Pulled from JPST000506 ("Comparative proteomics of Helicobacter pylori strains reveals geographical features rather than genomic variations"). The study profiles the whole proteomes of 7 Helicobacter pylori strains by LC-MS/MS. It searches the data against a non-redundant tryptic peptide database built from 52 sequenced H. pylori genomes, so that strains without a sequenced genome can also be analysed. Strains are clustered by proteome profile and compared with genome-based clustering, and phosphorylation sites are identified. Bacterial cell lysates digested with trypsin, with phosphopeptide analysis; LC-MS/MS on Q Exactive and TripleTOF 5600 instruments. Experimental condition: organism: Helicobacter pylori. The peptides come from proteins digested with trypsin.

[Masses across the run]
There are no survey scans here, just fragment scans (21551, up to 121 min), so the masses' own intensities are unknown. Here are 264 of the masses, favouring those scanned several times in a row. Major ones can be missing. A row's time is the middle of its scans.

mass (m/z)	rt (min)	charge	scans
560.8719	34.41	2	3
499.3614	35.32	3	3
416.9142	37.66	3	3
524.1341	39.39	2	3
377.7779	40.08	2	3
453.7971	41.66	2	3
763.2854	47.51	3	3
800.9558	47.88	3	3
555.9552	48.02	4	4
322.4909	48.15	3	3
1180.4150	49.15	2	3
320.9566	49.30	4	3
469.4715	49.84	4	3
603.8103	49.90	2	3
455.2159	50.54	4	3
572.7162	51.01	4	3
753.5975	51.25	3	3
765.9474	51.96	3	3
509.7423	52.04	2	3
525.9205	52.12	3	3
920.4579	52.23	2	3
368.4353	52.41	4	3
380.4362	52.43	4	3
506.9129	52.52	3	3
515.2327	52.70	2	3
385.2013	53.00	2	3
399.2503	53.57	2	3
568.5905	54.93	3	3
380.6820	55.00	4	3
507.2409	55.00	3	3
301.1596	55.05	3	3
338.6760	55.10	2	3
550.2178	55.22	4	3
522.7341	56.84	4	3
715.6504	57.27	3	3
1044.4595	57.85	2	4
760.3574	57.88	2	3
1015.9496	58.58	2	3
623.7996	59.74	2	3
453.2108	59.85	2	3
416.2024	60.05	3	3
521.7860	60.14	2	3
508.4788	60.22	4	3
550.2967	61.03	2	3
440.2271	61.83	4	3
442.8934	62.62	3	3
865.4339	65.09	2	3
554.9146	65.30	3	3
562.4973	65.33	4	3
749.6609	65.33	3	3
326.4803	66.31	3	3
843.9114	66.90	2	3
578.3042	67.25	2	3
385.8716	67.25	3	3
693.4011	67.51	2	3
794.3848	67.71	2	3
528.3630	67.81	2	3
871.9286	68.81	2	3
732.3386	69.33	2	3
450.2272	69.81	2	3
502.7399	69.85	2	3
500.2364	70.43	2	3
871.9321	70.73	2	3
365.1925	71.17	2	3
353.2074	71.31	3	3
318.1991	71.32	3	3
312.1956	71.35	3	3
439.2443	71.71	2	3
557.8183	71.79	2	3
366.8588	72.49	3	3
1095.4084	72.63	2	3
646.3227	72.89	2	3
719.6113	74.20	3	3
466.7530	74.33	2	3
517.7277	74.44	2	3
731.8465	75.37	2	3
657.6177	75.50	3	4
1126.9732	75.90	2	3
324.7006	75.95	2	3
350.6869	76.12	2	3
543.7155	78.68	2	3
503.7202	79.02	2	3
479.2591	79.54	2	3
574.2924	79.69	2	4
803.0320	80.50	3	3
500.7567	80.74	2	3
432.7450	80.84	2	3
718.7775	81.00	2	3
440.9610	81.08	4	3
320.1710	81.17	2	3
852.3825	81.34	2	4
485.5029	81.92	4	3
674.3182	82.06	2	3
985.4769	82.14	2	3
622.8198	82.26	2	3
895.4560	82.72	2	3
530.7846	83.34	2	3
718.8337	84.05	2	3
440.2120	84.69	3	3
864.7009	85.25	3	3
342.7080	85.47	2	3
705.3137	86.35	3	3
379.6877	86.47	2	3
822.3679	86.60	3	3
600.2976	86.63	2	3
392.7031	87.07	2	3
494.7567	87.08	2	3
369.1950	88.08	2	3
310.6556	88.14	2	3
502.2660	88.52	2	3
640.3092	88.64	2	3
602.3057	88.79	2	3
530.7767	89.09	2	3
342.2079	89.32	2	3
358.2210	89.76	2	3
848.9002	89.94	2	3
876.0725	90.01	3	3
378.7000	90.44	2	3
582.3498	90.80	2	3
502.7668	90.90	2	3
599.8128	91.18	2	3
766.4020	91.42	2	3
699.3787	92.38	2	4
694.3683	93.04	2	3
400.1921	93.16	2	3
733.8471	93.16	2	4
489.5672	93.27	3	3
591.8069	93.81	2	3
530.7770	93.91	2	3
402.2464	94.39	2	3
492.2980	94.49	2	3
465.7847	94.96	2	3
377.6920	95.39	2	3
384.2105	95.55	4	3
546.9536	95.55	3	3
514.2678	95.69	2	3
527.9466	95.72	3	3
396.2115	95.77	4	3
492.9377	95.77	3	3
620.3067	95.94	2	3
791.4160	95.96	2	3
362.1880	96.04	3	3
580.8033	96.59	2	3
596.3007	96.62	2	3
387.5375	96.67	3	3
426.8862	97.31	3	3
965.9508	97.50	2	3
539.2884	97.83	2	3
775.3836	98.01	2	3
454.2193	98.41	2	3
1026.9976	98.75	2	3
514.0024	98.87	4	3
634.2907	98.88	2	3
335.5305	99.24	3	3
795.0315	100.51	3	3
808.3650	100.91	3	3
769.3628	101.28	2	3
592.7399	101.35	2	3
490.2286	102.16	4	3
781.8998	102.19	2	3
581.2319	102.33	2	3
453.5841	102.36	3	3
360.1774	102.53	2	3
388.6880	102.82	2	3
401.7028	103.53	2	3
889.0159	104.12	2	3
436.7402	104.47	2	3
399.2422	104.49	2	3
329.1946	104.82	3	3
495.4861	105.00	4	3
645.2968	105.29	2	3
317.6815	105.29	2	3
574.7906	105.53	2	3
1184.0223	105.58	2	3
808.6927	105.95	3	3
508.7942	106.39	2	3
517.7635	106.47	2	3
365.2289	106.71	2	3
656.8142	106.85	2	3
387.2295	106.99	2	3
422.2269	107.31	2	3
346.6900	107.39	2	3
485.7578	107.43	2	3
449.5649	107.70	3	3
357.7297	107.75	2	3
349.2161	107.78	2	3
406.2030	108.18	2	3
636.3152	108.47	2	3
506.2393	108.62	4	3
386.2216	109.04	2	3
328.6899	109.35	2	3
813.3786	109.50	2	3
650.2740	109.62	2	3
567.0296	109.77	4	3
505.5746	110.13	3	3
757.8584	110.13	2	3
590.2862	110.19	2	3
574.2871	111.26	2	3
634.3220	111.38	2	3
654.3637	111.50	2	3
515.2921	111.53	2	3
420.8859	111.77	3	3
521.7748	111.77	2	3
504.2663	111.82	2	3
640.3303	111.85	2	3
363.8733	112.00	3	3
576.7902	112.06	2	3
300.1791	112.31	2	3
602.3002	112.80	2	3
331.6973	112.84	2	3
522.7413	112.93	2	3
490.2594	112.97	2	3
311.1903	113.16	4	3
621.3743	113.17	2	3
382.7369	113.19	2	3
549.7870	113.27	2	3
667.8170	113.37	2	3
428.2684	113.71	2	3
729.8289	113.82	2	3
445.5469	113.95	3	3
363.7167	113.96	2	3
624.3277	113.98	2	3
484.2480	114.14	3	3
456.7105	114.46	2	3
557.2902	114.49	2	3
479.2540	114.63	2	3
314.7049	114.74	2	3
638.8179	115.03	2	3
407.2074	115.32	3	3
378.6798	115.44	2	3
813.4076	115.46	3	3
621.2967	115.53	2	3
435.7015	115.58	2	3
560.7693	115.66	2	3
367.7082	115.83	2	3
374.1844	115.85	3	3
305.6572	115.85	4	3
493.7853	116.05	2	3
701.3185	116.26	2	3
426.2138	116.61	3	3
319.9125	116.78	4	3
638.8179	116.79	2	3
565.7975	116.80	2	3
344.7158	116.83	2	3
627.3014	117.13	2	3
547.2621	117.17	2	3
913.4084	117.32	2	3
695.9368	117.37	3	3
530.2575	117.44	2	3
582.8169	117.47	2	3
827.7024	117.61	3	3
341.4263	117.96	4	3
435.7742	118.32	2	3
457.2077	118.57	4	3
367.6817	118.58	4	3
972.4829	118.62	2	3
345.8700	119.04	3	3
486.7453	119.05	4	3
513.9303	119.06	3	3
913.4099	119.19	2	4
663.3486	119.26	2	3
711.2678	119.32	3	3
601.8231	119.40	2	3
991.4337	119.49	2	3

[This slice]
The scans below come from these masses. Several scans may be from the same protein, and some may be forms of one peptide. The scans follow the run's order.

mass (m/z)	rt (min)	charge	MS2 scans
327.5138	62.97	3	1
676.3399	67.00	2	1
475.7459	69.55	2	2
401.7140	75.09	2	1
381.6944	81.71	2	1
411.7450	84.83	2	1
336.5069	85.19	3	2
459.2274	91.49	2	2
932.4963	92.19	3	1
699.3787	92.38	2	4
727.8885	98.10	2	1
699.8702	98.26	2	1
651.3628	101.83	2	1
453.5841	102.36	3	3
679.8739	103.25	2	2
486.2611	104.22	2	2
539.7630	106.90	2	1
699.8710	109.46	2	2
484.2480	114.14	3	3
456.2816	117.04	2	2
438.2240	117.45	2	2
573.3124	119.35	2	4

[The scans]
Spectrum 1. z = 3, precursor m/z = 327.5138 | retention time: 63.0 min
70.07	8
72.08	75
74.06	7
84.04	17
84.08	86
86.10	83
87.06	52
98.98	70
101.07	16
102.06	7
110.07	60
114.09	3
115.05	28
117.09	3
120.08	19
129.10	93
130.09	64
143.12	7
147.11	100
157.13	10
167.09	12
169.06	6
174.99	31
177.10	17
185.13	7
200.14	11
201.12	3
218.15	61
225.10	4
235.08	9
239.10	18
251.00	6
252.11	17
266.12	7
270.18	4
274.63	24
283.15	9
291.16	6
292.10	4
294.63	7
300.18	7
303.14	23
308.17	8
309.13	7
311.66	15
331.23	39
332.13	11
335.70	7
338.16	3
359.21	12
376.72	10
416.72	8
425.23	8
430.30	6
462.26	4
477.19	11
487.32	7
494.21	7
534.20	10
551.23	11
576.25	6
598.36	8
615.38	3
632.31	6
Labelled peaks: y1 147.11, y1(2+) 74.06, y2 218.15, y3 331.23, y4 430.30, y5 487.32, y6 615.38, y7(2+) 376.72, y9(2+) 462.26, b2 115.05, b5 494.21, b6 551.23, y1-H2O 129.10, y1-NH3 130.09, y2-H2O 200.14, y2-NH3 201.12, y6-NH3 598.36, y8-NH3(2+) 425.23, b5-NH3 477.19, b5-NH3(2+) 239.10, b6-NH3 534.20, a2 87.06, internal LA-CO 157.13, internal LA 185.13, internal NH 252.11, internal GVL 270.18, internal GNH 309.13, V immonium 72.08, Q-NH3 immonium 84.04, K-NH3 immonium 84.08, L/I immonium 86.10, Q immonium 101.07, H immonium 110.07
ID: GGNHQGVLAK
Reliability: 0.99

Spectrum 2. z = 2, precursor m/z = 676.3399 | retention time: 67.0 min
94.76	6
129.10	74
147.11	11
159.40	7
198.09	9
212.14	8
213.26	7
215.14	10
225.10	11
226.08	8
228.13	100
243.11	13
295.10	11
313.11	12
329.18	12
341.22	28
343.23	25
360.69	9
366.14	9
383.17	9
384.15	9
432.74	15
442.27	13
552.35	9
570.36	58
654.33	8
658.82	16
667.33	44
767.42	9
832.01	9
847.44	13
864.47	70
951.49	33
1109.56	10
Labelled peaks: y1 147.11, y5 654.33, y6 767.42, y7 864.47, y7(2+) 432.74, y8 951.49, y10 1109.56, b2 243.11, y1-H2O 129.10, y7-NH3 847.44, b2-H2O 225.10, b2-NH3 226.08, b3-NH3 313.11, b4-H2O 383.17, b4-NH3 384.15, prec-H2O(2+) 667.33
ID: QNSASPIQNHQK
Reliability: 0.99

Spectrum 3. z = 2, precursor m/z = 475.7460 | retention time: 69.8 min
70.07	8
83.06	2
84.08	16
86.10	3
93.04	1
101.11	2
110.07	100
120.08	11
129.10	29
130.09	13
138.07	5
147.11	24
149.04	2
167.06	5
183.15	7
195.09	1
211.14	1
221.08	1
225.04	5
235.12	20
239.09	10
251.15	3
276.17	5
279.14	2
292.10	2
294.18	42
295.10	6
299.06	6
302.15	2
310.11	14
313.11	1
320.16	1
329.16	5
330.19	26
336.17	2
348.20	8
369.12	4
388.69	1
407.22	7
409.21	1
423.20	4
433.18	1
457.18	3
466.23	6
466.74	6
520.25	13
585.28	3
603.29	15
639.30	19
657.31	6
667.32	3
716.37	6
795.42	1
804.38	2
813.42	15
Labelled peaks: y1 147.11, y2 294.18, y3 409.21, y4 466.23, y5 603.29, y5(2+) 302.15, y6 716.37, y7 813.42, y7(2+) 407.22, b2 235.12, b3 348.20, b6 657.31, b6(2+) 329.16, b7 804.38, y1-H2O 129.10, y1-NH3 130.09, y2-H2O 276.17, y5-H2O 585.28, y7-H2O 795.42, b3-H2O 330.19, b6-H2O 639.30, b6-H2O(2+) 320.16, prec-H2O(2+) 466.74, internal PI-CO 183.15, internal HG 195.09, internal PI 211.14, internal IH 251.15, internal HGD 310.11, internal IHGD 423.20, internal HGDF 457.18, internal PIHGD 520.25, internal PIHGDF 667.32, P immonium 70.07, K-NH3 immonium 84.08, L/I immonium 86.10, K immonium 101.11, H immonium 110.07, F immonium 120.08
ID: HPIHGDFK
Reliability: 0.99

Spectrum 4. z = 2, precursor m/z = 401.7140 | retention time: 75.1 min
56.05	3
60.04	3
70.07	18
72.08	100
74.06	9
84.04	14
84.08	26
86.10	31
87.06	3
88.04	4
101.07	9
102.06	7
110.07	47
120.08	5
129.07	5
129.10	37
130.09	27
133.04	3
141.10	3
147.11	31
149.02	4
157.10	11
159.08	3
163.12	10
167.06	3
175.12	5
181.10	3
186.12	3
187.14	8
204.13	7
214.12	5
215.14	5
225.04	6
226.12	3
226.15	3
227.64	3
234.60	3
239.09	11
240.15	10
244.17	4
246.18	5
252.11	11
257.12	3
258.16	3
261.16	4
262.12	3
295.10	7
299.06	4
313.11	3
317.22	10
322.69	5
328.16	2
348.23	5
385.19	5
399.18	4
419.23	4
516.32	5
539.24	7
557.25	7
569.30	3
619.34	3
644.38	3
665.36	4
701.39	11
Labelled peaks: y1 147.11, y2 246.18, y3 317.22, y6 665.36, b2 252.11, b3 399.18, b5 557.25, y1-H2O 129.10, y1-NH3 130.09, b4-H2O(2+) 234.60, b5-H2O 539.24, internal SA 159.08, internal NF 262.12, S immonium 60.04, V immonium 72.08, K-NH3 immonium 84.08, N immonium 87.06, H immonium 110.07, F immonium 120.08
ID: HNFSAVK
Reliability: 0.99

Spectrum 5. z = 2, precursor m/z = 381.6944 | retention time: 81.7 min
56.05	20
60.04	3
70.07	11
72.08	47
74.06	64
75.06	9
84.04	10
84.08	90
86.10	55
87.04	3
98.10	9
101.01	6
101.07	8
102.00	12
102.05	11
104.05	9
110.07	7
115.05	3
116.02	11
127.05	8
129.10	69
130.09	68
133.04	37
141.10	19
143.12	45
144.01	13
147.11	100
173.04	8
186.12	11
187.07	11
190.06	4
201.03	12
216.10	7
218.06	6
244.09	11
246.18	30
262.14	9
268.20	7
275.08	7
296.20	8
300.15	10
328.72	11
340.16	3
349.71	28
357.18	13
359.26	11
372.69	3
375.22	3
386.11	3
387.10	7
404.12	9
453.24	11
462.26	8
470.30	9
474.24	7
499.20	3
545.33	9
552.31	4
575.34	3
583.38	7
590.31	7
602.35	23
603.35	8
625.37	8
Labelled peaks: y1 147.11, y2 246.18, y3 359.26, y5 545.33, y6 602.35, b2 218.06, b3 275.08, b4 404.12, y1-H2O 129.10, y1-NH3 130.09, y4-H2O 470.30, b4-H2O 386.11, b5-H2O 499.20, a1 133.04, a2 190.06, prec-H2O(2+) 372.69, internal GGE 244.09, internal GEL 300.15, internal GGEL 357.18, V immonium 72.08, E-H2O immonium 84.04, K-NH3 immonium 84.08, L/I immonium 86.10, E immonium 102.05
ID: C[Carbamidomethyl]GGELVK
Reliability: 0.99

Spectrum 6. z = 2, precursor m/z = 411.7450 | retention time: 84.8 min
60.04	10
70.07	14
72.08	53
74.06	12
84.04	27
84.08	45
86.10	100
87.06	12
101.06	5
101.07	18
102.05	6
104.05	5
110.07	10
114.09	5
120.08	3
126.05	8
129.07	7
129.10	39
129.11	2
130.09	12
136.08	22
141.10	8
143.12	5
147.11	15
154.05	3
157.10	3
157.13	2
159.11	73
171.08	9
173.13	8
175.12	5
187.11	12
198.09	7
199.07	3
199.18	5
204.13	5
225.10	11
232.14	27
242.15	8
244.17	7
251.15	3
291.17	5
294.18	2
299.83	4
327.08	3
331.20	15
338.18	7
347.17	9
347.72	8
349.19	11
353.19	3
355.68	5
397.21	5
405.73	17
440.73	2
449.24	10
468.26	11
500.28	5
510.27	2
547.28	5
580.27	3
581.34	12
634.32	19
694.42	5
Labelled peaks: y1 147.11, y2 244.17, y3 331.20, y4 468.26, y5 581.34, y5(2+) 291.17, y6 694.42, y6(2+) 347.72, b2 129.07, b3 242.15, y1-H2O 129.10, y1-NH3 130.09, a2 101.07, internal IHS 338.18, S immonium 60.04, P immonium 70.07, K-NH3 immonium 84.08, L/I immonium 86.10, H immonium 110.07
ID: GAIIHSPK
Reliability: 0.99

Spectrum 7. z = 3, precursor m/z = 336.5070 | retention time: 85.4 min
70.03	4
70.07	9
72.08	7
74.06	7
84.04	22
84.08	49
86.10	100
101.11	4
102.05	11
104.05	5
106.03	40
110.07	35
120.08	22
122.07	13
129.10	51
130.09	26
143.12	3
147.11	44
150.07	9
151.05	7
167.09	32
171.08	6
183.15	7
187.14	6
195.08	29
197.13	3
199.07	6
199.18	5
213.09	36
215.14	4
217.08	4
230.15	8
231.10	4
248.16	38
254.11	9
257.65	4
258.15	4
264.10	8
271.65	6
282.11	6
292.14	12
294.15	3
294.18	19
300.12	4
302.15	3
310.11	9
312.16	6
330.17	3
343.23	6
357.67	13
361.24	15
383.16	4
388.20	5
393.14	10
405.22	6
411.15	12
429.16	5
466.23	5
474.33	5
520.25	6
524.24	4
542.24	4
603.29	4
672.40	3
Labelled peaks: y1 147.11, y1(2+) 74.06, y2 294.18, y4 466.23, y5 603.29, y5(2+) 302.15, b2 292.14, b3 405.22, b4(2+) 271.65, b6(2+) 357.67, y1-H2O 129.10, y1-NH3 130.09, a1 167.09, internal HGD 310.11, internal PIHGD 520.25, P immonium 70.07, K-NH3 immonium 84.08, L/I immonium 86.10, K immonium 101.11, H immonium 110.07, F immonium 120.08
ID: H[Carbamidomethyl]PIHGDFK
Reliability: 0.35
Runners-up: [Carbamidomethyl]-HPIHGDFK (prob. 0.05)
The site of the modification is ambiguous.

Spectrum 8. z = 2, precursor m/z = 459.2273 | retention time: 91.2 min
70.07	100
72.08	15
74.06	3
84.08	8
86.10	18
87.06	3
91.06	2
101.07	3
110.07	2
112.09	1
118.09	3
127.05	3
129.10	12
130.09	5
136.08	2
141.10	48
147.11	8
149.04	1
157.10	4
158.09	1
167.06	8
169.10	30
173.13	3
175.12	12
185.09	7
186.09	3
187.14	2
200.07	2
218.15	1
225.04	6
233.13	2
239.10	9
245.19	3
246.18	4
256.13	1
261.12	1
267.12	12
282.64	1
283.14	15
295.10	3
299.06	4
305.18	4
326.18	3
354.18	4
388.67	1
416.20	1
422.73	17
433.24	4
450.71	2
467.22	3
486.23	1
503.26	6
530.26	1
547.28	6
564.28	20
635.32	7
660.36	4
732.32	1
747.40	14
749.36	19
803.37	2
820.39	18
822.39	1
Labelled peaks: y1 175.12, y3 467.22, y4 564.28, y4(2+) 282.64, y5 635.32, y6 749.36, y7 820.39, b2 169.10, b3 283.14, b4 354.18, y1-NH3 158.09, y6-NH3 732.32, y7-NH3 803.37, a2 141.10, a4 326.18, internal AN 186.09, internal PY-CO 233.13, internal PY 261.12, P immonium 70.07, N immonium 87.06, R-NH3 immonium 112.09, Y immonium 136.08
ID: PANAPYER
Reliability: 0.99

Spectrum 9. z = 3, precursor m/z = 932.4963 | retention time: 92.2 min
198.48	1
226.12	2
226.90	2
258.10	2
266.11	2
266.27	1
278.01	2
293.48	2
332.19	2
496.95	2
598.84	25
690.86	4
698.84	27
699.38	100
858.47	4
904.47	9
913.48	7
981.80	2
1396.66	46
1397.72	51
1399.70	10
Labelled peaks: nothing assigned
ID: none found

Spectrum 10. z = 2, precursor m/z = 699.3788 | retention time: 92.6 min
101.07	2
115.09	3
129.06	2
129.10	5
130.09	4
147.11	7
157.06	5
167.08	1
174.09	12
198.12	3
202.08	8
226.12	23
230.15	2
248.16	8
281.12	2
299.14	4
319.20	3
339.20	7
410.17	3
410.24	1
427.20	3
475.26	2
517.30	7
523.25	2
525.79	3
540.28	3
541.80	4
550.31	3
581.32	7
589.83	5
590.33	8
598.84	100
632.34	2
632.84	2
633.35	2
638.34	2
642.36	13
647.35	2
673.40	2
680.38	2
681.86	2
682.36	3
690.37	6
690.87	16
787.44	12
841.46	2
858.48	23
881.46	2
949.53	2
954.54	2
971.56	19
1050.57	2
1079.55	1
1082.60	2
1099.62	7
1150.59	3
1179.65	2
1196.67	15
Labelled peaks: y1 147.11, y2 248.16, y3 319.20, y5 517.30, y6 673.40, y7 787.44, y8 858.48, y9 971.56, y10 1099.62, y10(2+) 550.31, y11 1196.67, y11(2+) 598.84, y12(2+) 642.36, b2 202.08, b3 299.14, b4 427.20, b5 540.28, b8 881.46, b11 1150.59, y1-H2O 129.10, y1-NH3 130.09, y2-H2O 230.15, y8-NH3 841.46, y9-NH3 954.54, y10-NH3 1082.60, y10-NH3(2+) 541.80, y11-NH3 1179.65, y11-H2O(2+) 589.83, y11-NH3(2+) 590.33, y12-H2O(2+) 633.35, b3-H2O 281.12, b4-NH3 410.17, b5-NH3 523.25, a2 174.09, prec-H2O(2+) 690.37, prec-NH3(2+) 690.87, internal PQ-CO 198.12, internal PQ 226.12, internal PQL 339.20, internal PQLA 410.24, internal PQLANR 680.38, Q immonium 101.07
ID: NSPQLANRPTATK
Reliability: 0.99

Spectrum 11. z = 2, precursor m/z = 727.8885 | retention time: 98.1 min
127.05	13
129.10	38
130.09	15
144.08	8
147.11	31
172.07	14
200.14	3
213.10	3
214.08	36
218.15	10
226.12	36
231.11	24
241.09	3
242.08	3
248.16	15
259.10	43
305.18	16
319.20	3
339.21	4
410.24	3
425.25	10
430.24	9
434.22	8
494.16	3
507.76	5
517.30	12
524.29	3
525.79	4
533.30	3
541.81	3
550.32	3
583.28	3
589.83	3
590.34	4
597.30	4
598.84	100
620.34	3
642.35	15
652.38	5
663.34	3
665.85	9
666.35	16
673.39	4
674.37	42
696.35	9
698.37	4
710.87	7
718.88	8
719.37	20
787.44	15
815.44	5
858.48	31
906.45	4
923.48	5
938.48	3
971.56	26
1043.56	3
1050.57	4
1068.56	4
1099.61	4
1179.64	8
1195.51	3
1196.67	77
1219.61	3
Against scan 10, this peptide measures about 57.02 Da heavier. Recurring here: scan 10's y7, y8, y9, y10, y10(2+), y11, y11(2+) and y12(2+). Shifted by that mass: that scan's b2 to 259.10, b5 to 597.30, b8 to 938.48.
Labelled peaks: y1 147.11, y2 248.16, y3 319.20, y5 517.30, y6 673.39, y7 787.44, y8 858.48, y9 971.56, y10 1099.61, y10(2+) 550.32, y11 1196.67, y11(2+) 598.84, y12(2+) 642.35, b1 172.07, b2 259.10, b5 597.30, b8 938.48, y1-H2O 129.10, y1-NH3 130.09, y10-NH3(2+) 541.81, y11-NH3 1179.64, y11-H2O(2+) 589.83, y11-NH3(2+) 590.34, b2-H2O 241.09, b2-NH3 242.08, a1 144.08, a2 231.11, prec-H2O(2+) 718.88, prec-NH3(2+) 719.37, internal PQ 226.12, internal PQLA 410.24
ID: [Carbamidomethyl]-NSPQLANRPTATK
Reliability: 0.90

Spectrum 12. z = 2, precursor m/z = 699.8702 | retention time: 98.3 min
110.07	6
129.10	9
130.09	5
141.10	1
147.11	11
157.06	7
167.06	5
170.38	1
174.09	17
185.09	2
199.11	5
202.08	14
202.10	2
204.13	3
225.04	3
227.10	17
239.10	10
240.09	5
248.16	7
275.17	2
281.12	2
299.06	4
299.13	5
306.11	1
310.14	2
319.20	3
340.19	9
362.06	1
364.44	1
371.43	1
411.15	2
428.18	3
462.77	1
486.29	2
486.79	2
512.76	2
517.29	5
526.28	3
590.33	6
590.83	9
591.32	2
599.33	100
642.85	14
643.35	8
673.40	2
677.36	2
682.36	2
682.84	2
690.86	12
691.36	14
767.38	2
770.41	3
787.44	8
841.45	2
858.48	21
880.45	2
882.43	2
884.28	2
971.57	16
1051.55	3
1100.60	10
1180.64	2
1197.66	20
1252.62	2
Compared with scan 10, the neutral mass is about 0.98 Da heavier. Shared peaks include that scan's y1, y2, y3, y5, y6, y7, y8 and y9. Moved by the same mass, divided by the ion's charge: that scan's b4 to 428.18, b8 to 882.43, y10 to 1100.60, y11 to 1197.66, y11(2+) to 599.33.
Labelled peaks: y1 147.11, y2 248.16, y3 319.20, y5 517.29, y6 673.40, y7 787.44, y8 858.48, y9 971.57, y9(2+) 486.29, y10 1100.60, y11 1197.66, y11(2+) 599.33, y12(2+) 642.85, b2 202.08, b3 299.13, b4 428.18, b8 882.43, b12 1252.62, y1-H2O 129.10, y1-NH3 130.09, y7-NH3 770.41, y8-NH3 841.45, y11-NH3 1180.64, y11-H2O(2+) 590.33, y11-NH3(2+) 590.83, b3-H2O 281.12, b4-NH3 411.15, a2 174.09, prec-H2O(2+) 690.86, prec-NH3(2+) 691.36, internal SP 185.09, internal PT 199.11, internal PQ[Deamidated] 227.10, internal PQ[Deamidated]L 340.19
ID: NSPQ[Deamidated]LANRPTATK
Reliability: 0.99

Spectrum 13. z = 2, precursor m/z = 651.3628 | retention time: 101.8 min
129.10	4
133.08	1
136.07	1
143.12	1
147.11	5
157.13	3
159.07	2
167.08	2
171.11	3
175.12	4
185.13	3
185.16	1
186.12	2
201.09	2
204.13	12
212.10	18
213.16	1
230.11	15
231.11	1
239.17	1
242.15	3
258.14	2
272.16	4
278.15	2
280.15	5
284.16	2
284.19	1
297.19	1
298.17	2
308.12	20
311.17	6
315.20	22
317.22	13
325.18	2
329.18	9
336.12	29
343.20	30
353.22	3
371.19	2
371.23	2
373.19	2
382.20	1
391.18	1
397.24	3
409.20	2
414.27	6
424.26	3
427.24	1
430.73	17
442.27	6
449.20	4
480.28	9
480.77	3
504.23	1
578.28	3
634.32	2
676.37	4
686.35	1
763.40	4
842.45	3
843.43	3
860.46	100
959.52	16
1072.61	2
Labelled peaks: y1 175.12, y7 676.37, y8 763.40, y8(2+) 382.20, y9 860.46, y9(2+) 430.73, y10 959.52, y11 1072.61, b2 159.07, b3 230.11, b4 343.20, b5 442.27, y9-H2O 842.45, y9-NH3 843.43, b3-H2O 212.10, b4-H2O 325.18, b5-H2O 424.26, a4 315.20, a5 414.27, internal AI-CO 157.13, internal AI 185.13, internal IV-CO 185.16, internal IV 213.16, internal SAI 272.16, internal VPS 284.16, internal AIV 284.19, internal IVPS 397.24
ID: ASAIVPSGASTGKR
Reliability: 0.99

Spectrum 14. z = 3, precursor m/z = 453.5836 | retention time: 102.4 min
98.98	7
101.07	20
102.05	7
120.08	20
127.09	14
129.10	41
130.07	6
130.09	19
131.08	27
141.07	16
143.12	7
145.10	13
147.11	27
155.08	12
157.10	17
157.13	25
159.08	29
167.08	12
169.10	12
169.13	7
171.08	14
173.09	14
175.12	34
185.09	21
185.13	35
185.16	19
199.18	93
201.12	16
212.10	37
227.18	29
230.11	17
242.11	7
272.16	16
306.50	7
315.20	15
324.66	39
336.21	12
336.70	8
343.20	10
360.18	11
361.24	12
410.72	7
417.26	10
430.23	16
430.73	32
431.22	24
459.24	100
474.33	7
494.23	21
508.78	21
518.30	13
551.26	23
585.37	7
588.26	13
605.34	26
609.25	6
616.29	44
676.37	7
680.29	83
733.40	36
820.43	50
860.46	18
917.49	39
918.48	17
Against scan 13, this peptide measures about 57.02 Da heavier. Shared peaks include that scan's b2, b3, b4 and y1. Shifted by that mass, divided by the ion's charge: that scan's y7 to 733.40, y8 to 820.43, y8(2+) to 410.72, y9 to 917.49, y9(2+) to 459.24.
Labelled peaks: y1 175.12, y3 417.26, y4 518.30, y5 605.34, y6 676.37, y7 733.40, y8 820.43, y8(2+) 410.72, y9 917.49, y9(2+) 459.24, y10(2+) 508.78, b2 159.08, b3 230.11, b4 343.20, b2-H2O 141.07, b3-H2O 212.10, a2 131.08, a4 315.20, internal PSG 242.11, internal SAI 272.16, internal STGK[Carbamidomethyl] 431.22
ID: ASAIVPSGASTGK[Carbamidomethyl]R
Reliability: 0.75

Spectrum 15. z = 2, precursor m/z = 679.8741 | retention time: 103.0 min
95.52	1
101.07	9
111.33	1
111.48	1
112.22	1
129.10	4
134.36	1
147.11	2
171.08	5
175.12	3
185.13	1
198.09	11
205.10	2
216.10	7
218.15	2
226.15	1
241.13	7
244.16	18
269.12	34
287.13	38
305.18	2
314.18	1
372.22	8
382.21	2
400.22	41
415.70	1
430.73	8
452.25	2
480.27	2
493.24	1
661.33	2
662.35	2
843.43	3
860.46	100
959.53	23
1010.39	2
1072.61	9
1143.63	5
Labelled peaks: y1 175.12, y8(2+) 382.21, y9 860.46, y9(2+) 430.73, y10 959.53, y10(2+) 480.27, y11 1072.61, b2 216.10, b3 287.13, b4 400.22, y9-NH3 843.43, b2-H2O 198.09, b3-H2O 269.12, a1 101.07, a4 372.22, internal AI 185.13
ID: [Carbamidomethyl]-ASAIVPSGASTGKR
Reliability: 0.40

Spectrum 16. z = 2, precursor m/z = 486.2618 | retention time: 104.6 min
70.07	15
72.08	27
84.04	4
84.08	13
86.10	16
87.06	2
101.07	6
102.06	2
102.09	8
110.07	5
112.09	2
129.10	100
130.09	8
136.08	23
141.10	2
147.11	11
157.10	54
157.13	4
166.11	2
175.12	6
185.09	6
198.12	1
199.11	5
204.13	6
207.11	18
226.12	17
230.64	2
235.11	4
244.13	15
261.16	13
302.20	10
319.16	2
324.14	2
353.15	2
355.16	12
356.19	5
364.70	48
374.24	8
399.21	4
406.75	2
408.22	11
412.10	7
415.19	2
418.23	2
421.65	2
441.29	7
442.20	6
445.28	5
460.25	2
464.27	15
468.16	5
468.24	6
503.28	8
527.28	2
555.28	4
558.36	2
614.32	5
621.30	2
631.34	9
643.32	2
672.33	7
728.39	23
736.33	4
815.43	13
Labelled peaks: y1 147.11, y2 261.16, y3 374.24, y4 503.28, y5 631.34, y6 728.39, y6(2+) 364.70, y7 815.43, y7(2+) 408.22, b2 157.10, b3 244.13, y1-NH3 130.09, y5-NH3 614.32, y6-NH3(2+) 356.19, y7-H2O(2+) 399.21, b3-H2O 226.12, a2 129.10, internal SP 185.09, internal PQE 355.16, internal SPQE 442.20, internal PQEI 468.24, P immonium 70.07, V immonium 72.08, E-H2O immonium 84.04, K-NH3 immonium 84.08, L/I immonium 86.10, N immonium 87.06, Q immonium 101.07, E immonium 102.06
ID: GVSPQEINK
Reliability: 0.99

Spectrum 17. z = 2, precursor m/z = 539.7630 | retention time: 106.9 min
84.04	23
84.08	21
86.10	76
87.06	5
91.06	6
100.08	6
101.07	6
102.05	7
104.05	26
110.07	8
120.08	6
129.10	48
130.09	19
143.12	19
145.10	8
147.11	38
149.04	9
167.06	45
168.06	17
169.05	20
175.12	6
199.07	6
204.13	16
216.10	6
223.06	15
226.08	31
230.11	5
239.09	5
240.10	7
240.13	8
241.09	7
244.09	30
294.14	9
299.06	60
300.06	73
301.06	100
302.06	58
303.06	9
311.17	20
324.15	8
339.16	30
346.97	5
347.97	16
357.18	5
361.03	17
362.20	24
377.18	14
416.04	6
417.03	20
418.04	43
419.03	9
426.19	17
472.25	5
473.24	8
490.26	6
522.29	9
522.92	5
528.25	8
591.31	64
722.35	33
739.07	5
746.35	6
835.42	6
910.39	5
Labelled peaks: y1 147.11, y3 362.20, y4 490.26, y5 591.31, y6 722.35, y7 835.42, b2 244.09, b3 357.18, y1-H2O 129.10, y1-NH3 130.09, y4-H2O 472.25, b2-H2O 226.08, b3-H2O 339.16, a1 102.05, a2 216.10, E-H2O immonium 84.04, K-NH3 immonium 84.08, L/I immonium 86.10, N immonium 87.06, Q immonium 101.07, M immonium 104.05
ID: ENLMTQSQK
Reliability: 0.98

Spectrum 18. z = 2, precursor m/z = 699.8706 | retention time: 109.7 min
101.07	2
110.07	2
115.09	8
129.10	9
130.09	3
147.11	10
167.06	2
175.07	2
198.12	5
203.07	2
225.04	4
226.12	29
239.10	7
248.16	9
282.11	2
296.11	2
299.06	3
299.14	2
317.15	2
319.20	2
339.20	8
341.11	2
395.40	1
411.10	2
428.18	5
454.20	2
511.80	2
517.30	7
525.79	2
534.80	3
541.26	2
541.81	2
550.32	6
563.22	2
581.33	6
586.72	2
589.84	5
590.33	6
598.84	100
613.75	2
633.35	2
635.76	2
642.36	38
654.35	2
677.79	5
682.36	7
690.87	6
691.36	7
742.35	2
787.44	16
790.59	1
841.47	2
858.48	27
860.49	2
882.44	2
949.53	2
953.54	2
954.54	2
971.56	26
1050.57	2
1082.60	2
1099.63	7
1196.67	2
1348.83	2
The same precursor as scan 12, but 11 min later. A modification may sit on another residue here, which would move the fragments between the two sites. The peaks in common include that scan's b8, y1, y2, y3, y5, y7, y8 and y9.
Labelled peaks: y1 147.11, y2 248.16, y3 319.20, y5 517.30, y7 787.44, y8 858.48, y9 971.56, y10 1099.63, y10(2+) 550.32, y11 1196.67, y11(2+) 598.84, y12(2+) 642.36, b2 203.07, b4 428.18, b5 541.26, b8 882.44, y1-H2O 129.10, y1-NH3 130.09, y9-H2O 953.54, y9-NH3 954.54, y10-NH3 1082.60, y10-NH3(2+) 541.81, y11-H2O(2+) 589.84, y11-NH3(2+) 590.33, y12-H2O(2+) 633.35, b3-H2O 282.11, a2 175.07, prec-H2O(2+) 690.87, prec-NH3(2+) 691.36, internal PQ-CO 198.12, internal PQ 226.12, internal PQL 339.20, Q immonium 101.07
ID: N[Deamidated]SPQLANRPTATK
Reliability: 0.99

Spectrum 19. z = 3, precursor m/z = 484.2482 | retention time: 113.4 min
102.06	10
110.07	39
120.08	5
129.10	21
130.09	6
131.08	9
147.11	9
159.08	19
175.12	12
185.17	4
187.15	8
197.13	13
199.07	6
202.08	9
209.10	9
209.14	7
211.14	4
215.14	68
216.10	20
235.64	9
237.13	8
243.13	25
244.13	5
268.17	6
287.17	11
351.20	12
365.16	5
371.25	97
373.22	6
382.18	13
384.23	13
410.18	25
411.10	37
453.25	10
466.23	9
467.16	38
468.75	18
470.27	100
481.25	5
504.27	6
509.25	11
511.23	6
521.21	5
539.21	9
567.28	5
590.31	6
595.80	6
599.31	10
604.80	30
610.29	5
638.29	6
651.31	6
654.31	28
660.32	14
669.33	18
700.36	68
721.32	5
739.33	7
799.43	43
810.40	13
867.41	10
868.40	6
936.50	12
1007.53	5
Labelled peaks: y1 175.12, y3 373.22, y4 470.27, y4(2+) 235.64, y5 599.31, y6 700.36, y7 799.43, y8 936.50, y8(2+) 468.75, y9 1007.53, y9(2+) 504.27, y11(2+) 604.80, y12(2+) 669.33, b2 243.13, y4-NH3 453.25, y11-H2O(2+) 595.80, y12-H2O(2+) 660.32, a2 215.14, internal SN 202.08, internal AH 209.10, internal HV-CO 209.14, internal HV 237.13, internal SNAH 410.18, E immonium 102.06, H immonium 110.07
ID: LESNAHVTEPPTR
Reliability: 0.99

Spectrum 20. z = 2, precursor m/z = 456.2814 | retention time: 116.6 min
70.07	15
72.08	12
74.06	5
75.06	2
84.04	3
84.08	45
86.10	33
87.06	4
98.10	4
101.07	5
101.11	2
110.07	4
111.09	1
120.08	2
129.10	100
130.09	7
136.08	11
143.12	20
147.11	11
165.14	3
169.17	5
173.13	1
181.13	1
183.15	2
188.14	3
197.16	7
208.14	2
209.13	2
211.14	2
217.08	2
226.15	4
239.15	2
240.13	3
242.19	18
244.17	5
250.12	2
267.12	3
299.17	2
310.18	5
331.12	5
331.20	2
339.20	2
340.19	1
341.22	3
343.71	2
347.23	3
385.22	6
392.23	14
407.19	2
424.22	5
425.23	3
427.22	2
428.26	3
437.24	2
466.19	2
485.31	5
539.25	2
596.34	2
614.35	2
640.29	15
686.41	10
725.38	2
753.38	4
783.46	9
Labelled peaks: y1 147.11, y3 347.23, y6 686.41, y6(2+) 343.71, y7 783.46, y7(2+) 392.23, b2 226.15, y1-H2O 129.10, y1-NH3 130.09, y2-H2O 242.19, b2-H2O 208.14, b2-NH3 209.13, a1 101.11, internal PLE 340.19, internal PLES 427.22, internal PPLE 437.24, P immonium 70.07, E-H2O immonium 84.04, K-NH3 immonium 84.08, L/I immonium 86.10
ID: KPPLESLK
Reliability: 0.95

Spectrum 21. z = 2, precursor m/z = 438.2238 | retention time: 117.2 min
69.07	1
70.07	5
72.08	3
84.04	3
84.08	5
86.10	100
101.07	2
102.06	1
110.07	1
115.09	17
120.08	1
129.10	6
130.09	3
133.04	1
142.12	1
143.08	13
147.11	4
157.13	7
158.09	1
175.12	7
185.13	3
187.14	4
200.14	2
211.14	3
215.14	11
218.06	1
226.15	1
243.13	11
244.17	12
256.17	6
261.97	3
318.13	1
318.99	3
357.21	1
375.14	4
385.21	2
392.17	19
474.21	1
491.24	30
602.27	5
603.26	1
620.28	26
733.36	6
Labelled peaks: y1 175.12, y3 392.17, y4 491.24, y5 620.28, y6 733.36, b2 143.08, b3 256.17, b4 385.21, y1-NH3 158.09, y2-NH3 318.13, y3-NH3 375.14, y4-NH3 474.21, y5-H2O 602.27, a2 115.09, a4 357.21, internal AI-CO 157.13, internal AI 185.13, internal IE-CO 215.14, internal GC[Carbamidomethyl] 218.06, internal IE 243.13, V immonium 72.08, E-H2O immonium 84.04, L/I immonium 86.10, E immonium 102.06, C(cam) immonium 133.04
ID: AAIEVGC[Carbamidomethyl]R
Reliability: 0.99

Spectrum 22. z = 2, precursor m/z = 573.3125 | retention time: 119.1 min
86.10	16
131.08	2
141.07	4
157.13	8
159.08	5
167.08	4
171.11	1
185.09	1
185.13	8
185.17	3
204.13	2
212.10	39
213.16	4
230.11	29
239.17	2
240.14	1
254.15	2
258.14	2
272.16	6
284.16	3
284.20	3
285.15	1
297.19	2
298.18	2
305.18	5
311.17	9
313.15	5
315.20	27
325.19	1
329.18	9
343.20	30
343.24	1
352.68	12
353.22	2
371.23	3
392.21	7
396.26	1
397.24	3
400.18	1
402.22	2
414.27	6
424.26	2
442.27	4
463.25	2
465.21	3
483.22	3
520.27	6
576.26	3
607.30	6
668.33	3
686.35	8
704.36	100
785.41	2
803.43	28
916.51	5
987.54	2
Compared with scan 13, this peptide measures about 156.10 Da lighter. Shared peaks include scan 13's b2, b3, b4 and b5. Shifted by that mass, divided by the ion's charge: that scan's y7 to 520.27 (y6 here), y8 to 607.30 (y7 here), y9 to 704.36 (y8 here), y9(2+) to 352.68 (y8(2+) here), y10 to 803.43 (y9 here).
Labelled peaks: y2 204.13, y3 305.18, y4 392.21, y5 463.25, y6 520.27, y7 607.30, y8 704.36, y8(2+) 352.68, y9 803.43, y9(2+) 402.22, y10 916.51, y11 987.54, b2 159.08, b3 230.11, b4 343.20, b5 442.27, y8-H2O 686.35, y9-H2O 785.41, b2-H2O 141.07, b3-H2O 212.10, b4-H2O 325.19, b5-H2O 424.26, a2 131.08, a4 315.20, a5 414.27, internal AI-CO 157.13, internal PS-H2O 167.08, internal PS 185.09, internal AI 185.13, internal IV-CO 185.17, internal IV 213.16, internal SAI-H2O 254.15, internal SAI 272.16, internal VPS 284.16, internal AIV 284.20, internal PSGA 313.15, internal SAIV 371.23, internal IVPS 397.24, internal PSGAS 400.18, L/I immonium 86.10
ID: ASAIVPSGASTGK
Reliability: 0.99

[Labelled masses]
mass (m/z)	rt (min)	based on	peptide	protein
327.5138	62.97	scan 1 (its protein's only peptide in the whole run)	GGNHQGVLAK	23S rRNA (Guanosine-2'-O-)-methyltransferase rlmB (A0A2Z2P2Q8) (rests on one peptide)
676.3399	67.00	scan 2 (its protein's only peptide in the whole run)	QNSASPIQNHQK	SH3b domain-containing protein (A0A496H3D5) (rests on one peptide)
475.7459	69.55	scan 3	HPIHGDFK	2-oxoglutarate synthase subunit alpha (A0ABD7CBN9)
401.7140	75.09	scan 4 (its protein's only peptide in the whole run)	HNFSAVK	alr (rests on one peptide)
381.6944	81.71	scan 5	C[Carbamidomethyl]GGELVK	topA
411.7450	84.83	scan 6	GAIIHSPK	Protein hydE (A0A1Q9J9Z3)
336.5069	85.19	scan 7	H[Carbamidomethyl]PIHGDFK (only a guess)	2-oxoglutarate synthase subunit alpha (A0ABD7CBN9), if the peptide is right
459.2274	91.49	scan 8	PANAPYER	pgl
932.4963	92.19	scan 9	unknown	-
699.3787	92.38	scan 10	NSPQLANRPTATK	Membrane protein (A0A1A9H8U9)
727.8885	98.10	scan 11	[Carbamidomethyl]-NSPQLANRPTATK	Membrane protein (A0A1A9H8U9)
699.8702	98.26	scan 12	NSPQ[Deamidated]LANRPTATK	Membrane protein (A0A1A9H8U9)
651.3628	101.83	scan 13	ASAIVPSGASTGKR	eno
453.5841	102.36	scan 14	ASAIVPSGASTGK[Carbamidomethyl]R (uncertain)	eno, if the peptide is right
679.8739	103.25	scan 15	[Carbamidomethyl]-ASAIVPSGASTGKR (only a guess)	eno, if the peptide is right
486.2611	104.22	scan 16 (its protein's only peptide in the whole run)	GVSPQEINK	Outer membrane beta-barrel protein (A0ABD7CB85) (rests on one peptide)
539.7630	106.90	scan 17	ENLMTQSQK	Membrane protein (A0A1A9H8U9)
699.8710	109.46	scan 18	N[Deamidated]SPQLANRPTATK	Membrane protein (A0A1A9H8U9)
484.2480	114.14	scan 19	LESNAHVTEPPTR	a variant or close relative of topA
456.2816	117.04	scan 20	KPPLESLK	glmM
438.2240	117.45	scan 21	AAIEVGC[Carbamidomethyl]R	2-oxoglutarate synthase subunit alpha (A0ABD7CBN9)
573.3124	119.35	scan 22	ASAIVPSGASTGK	eno

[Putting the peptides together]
- Scans 3 and 21: 2 peptides of 2-oxoglutarate synthase subunit alpha (HGK51_02895, A0ABD7CBN9). These scans cover residues 15-22 and 127-134 of its 375 residues. Scan 7 may belong here too.
- Scans 5 and 19: 2 peptides of DNA topoisomerase 1 (topA, P55991) or of its close relatives.
- Scans 10, 11, 12, 17 and 18: 2 peptides of Membrane protein (AA973_04150, A0A1A9H8U9). These scans cover residues 13-21 and 445-457 of its 522 residues.
- Scans 13 and 22: 2 peptides of Enolase (eno, P48285). These scans cover residues 33-46 of its 426 residues. Scans 14 and 15 may belong here too.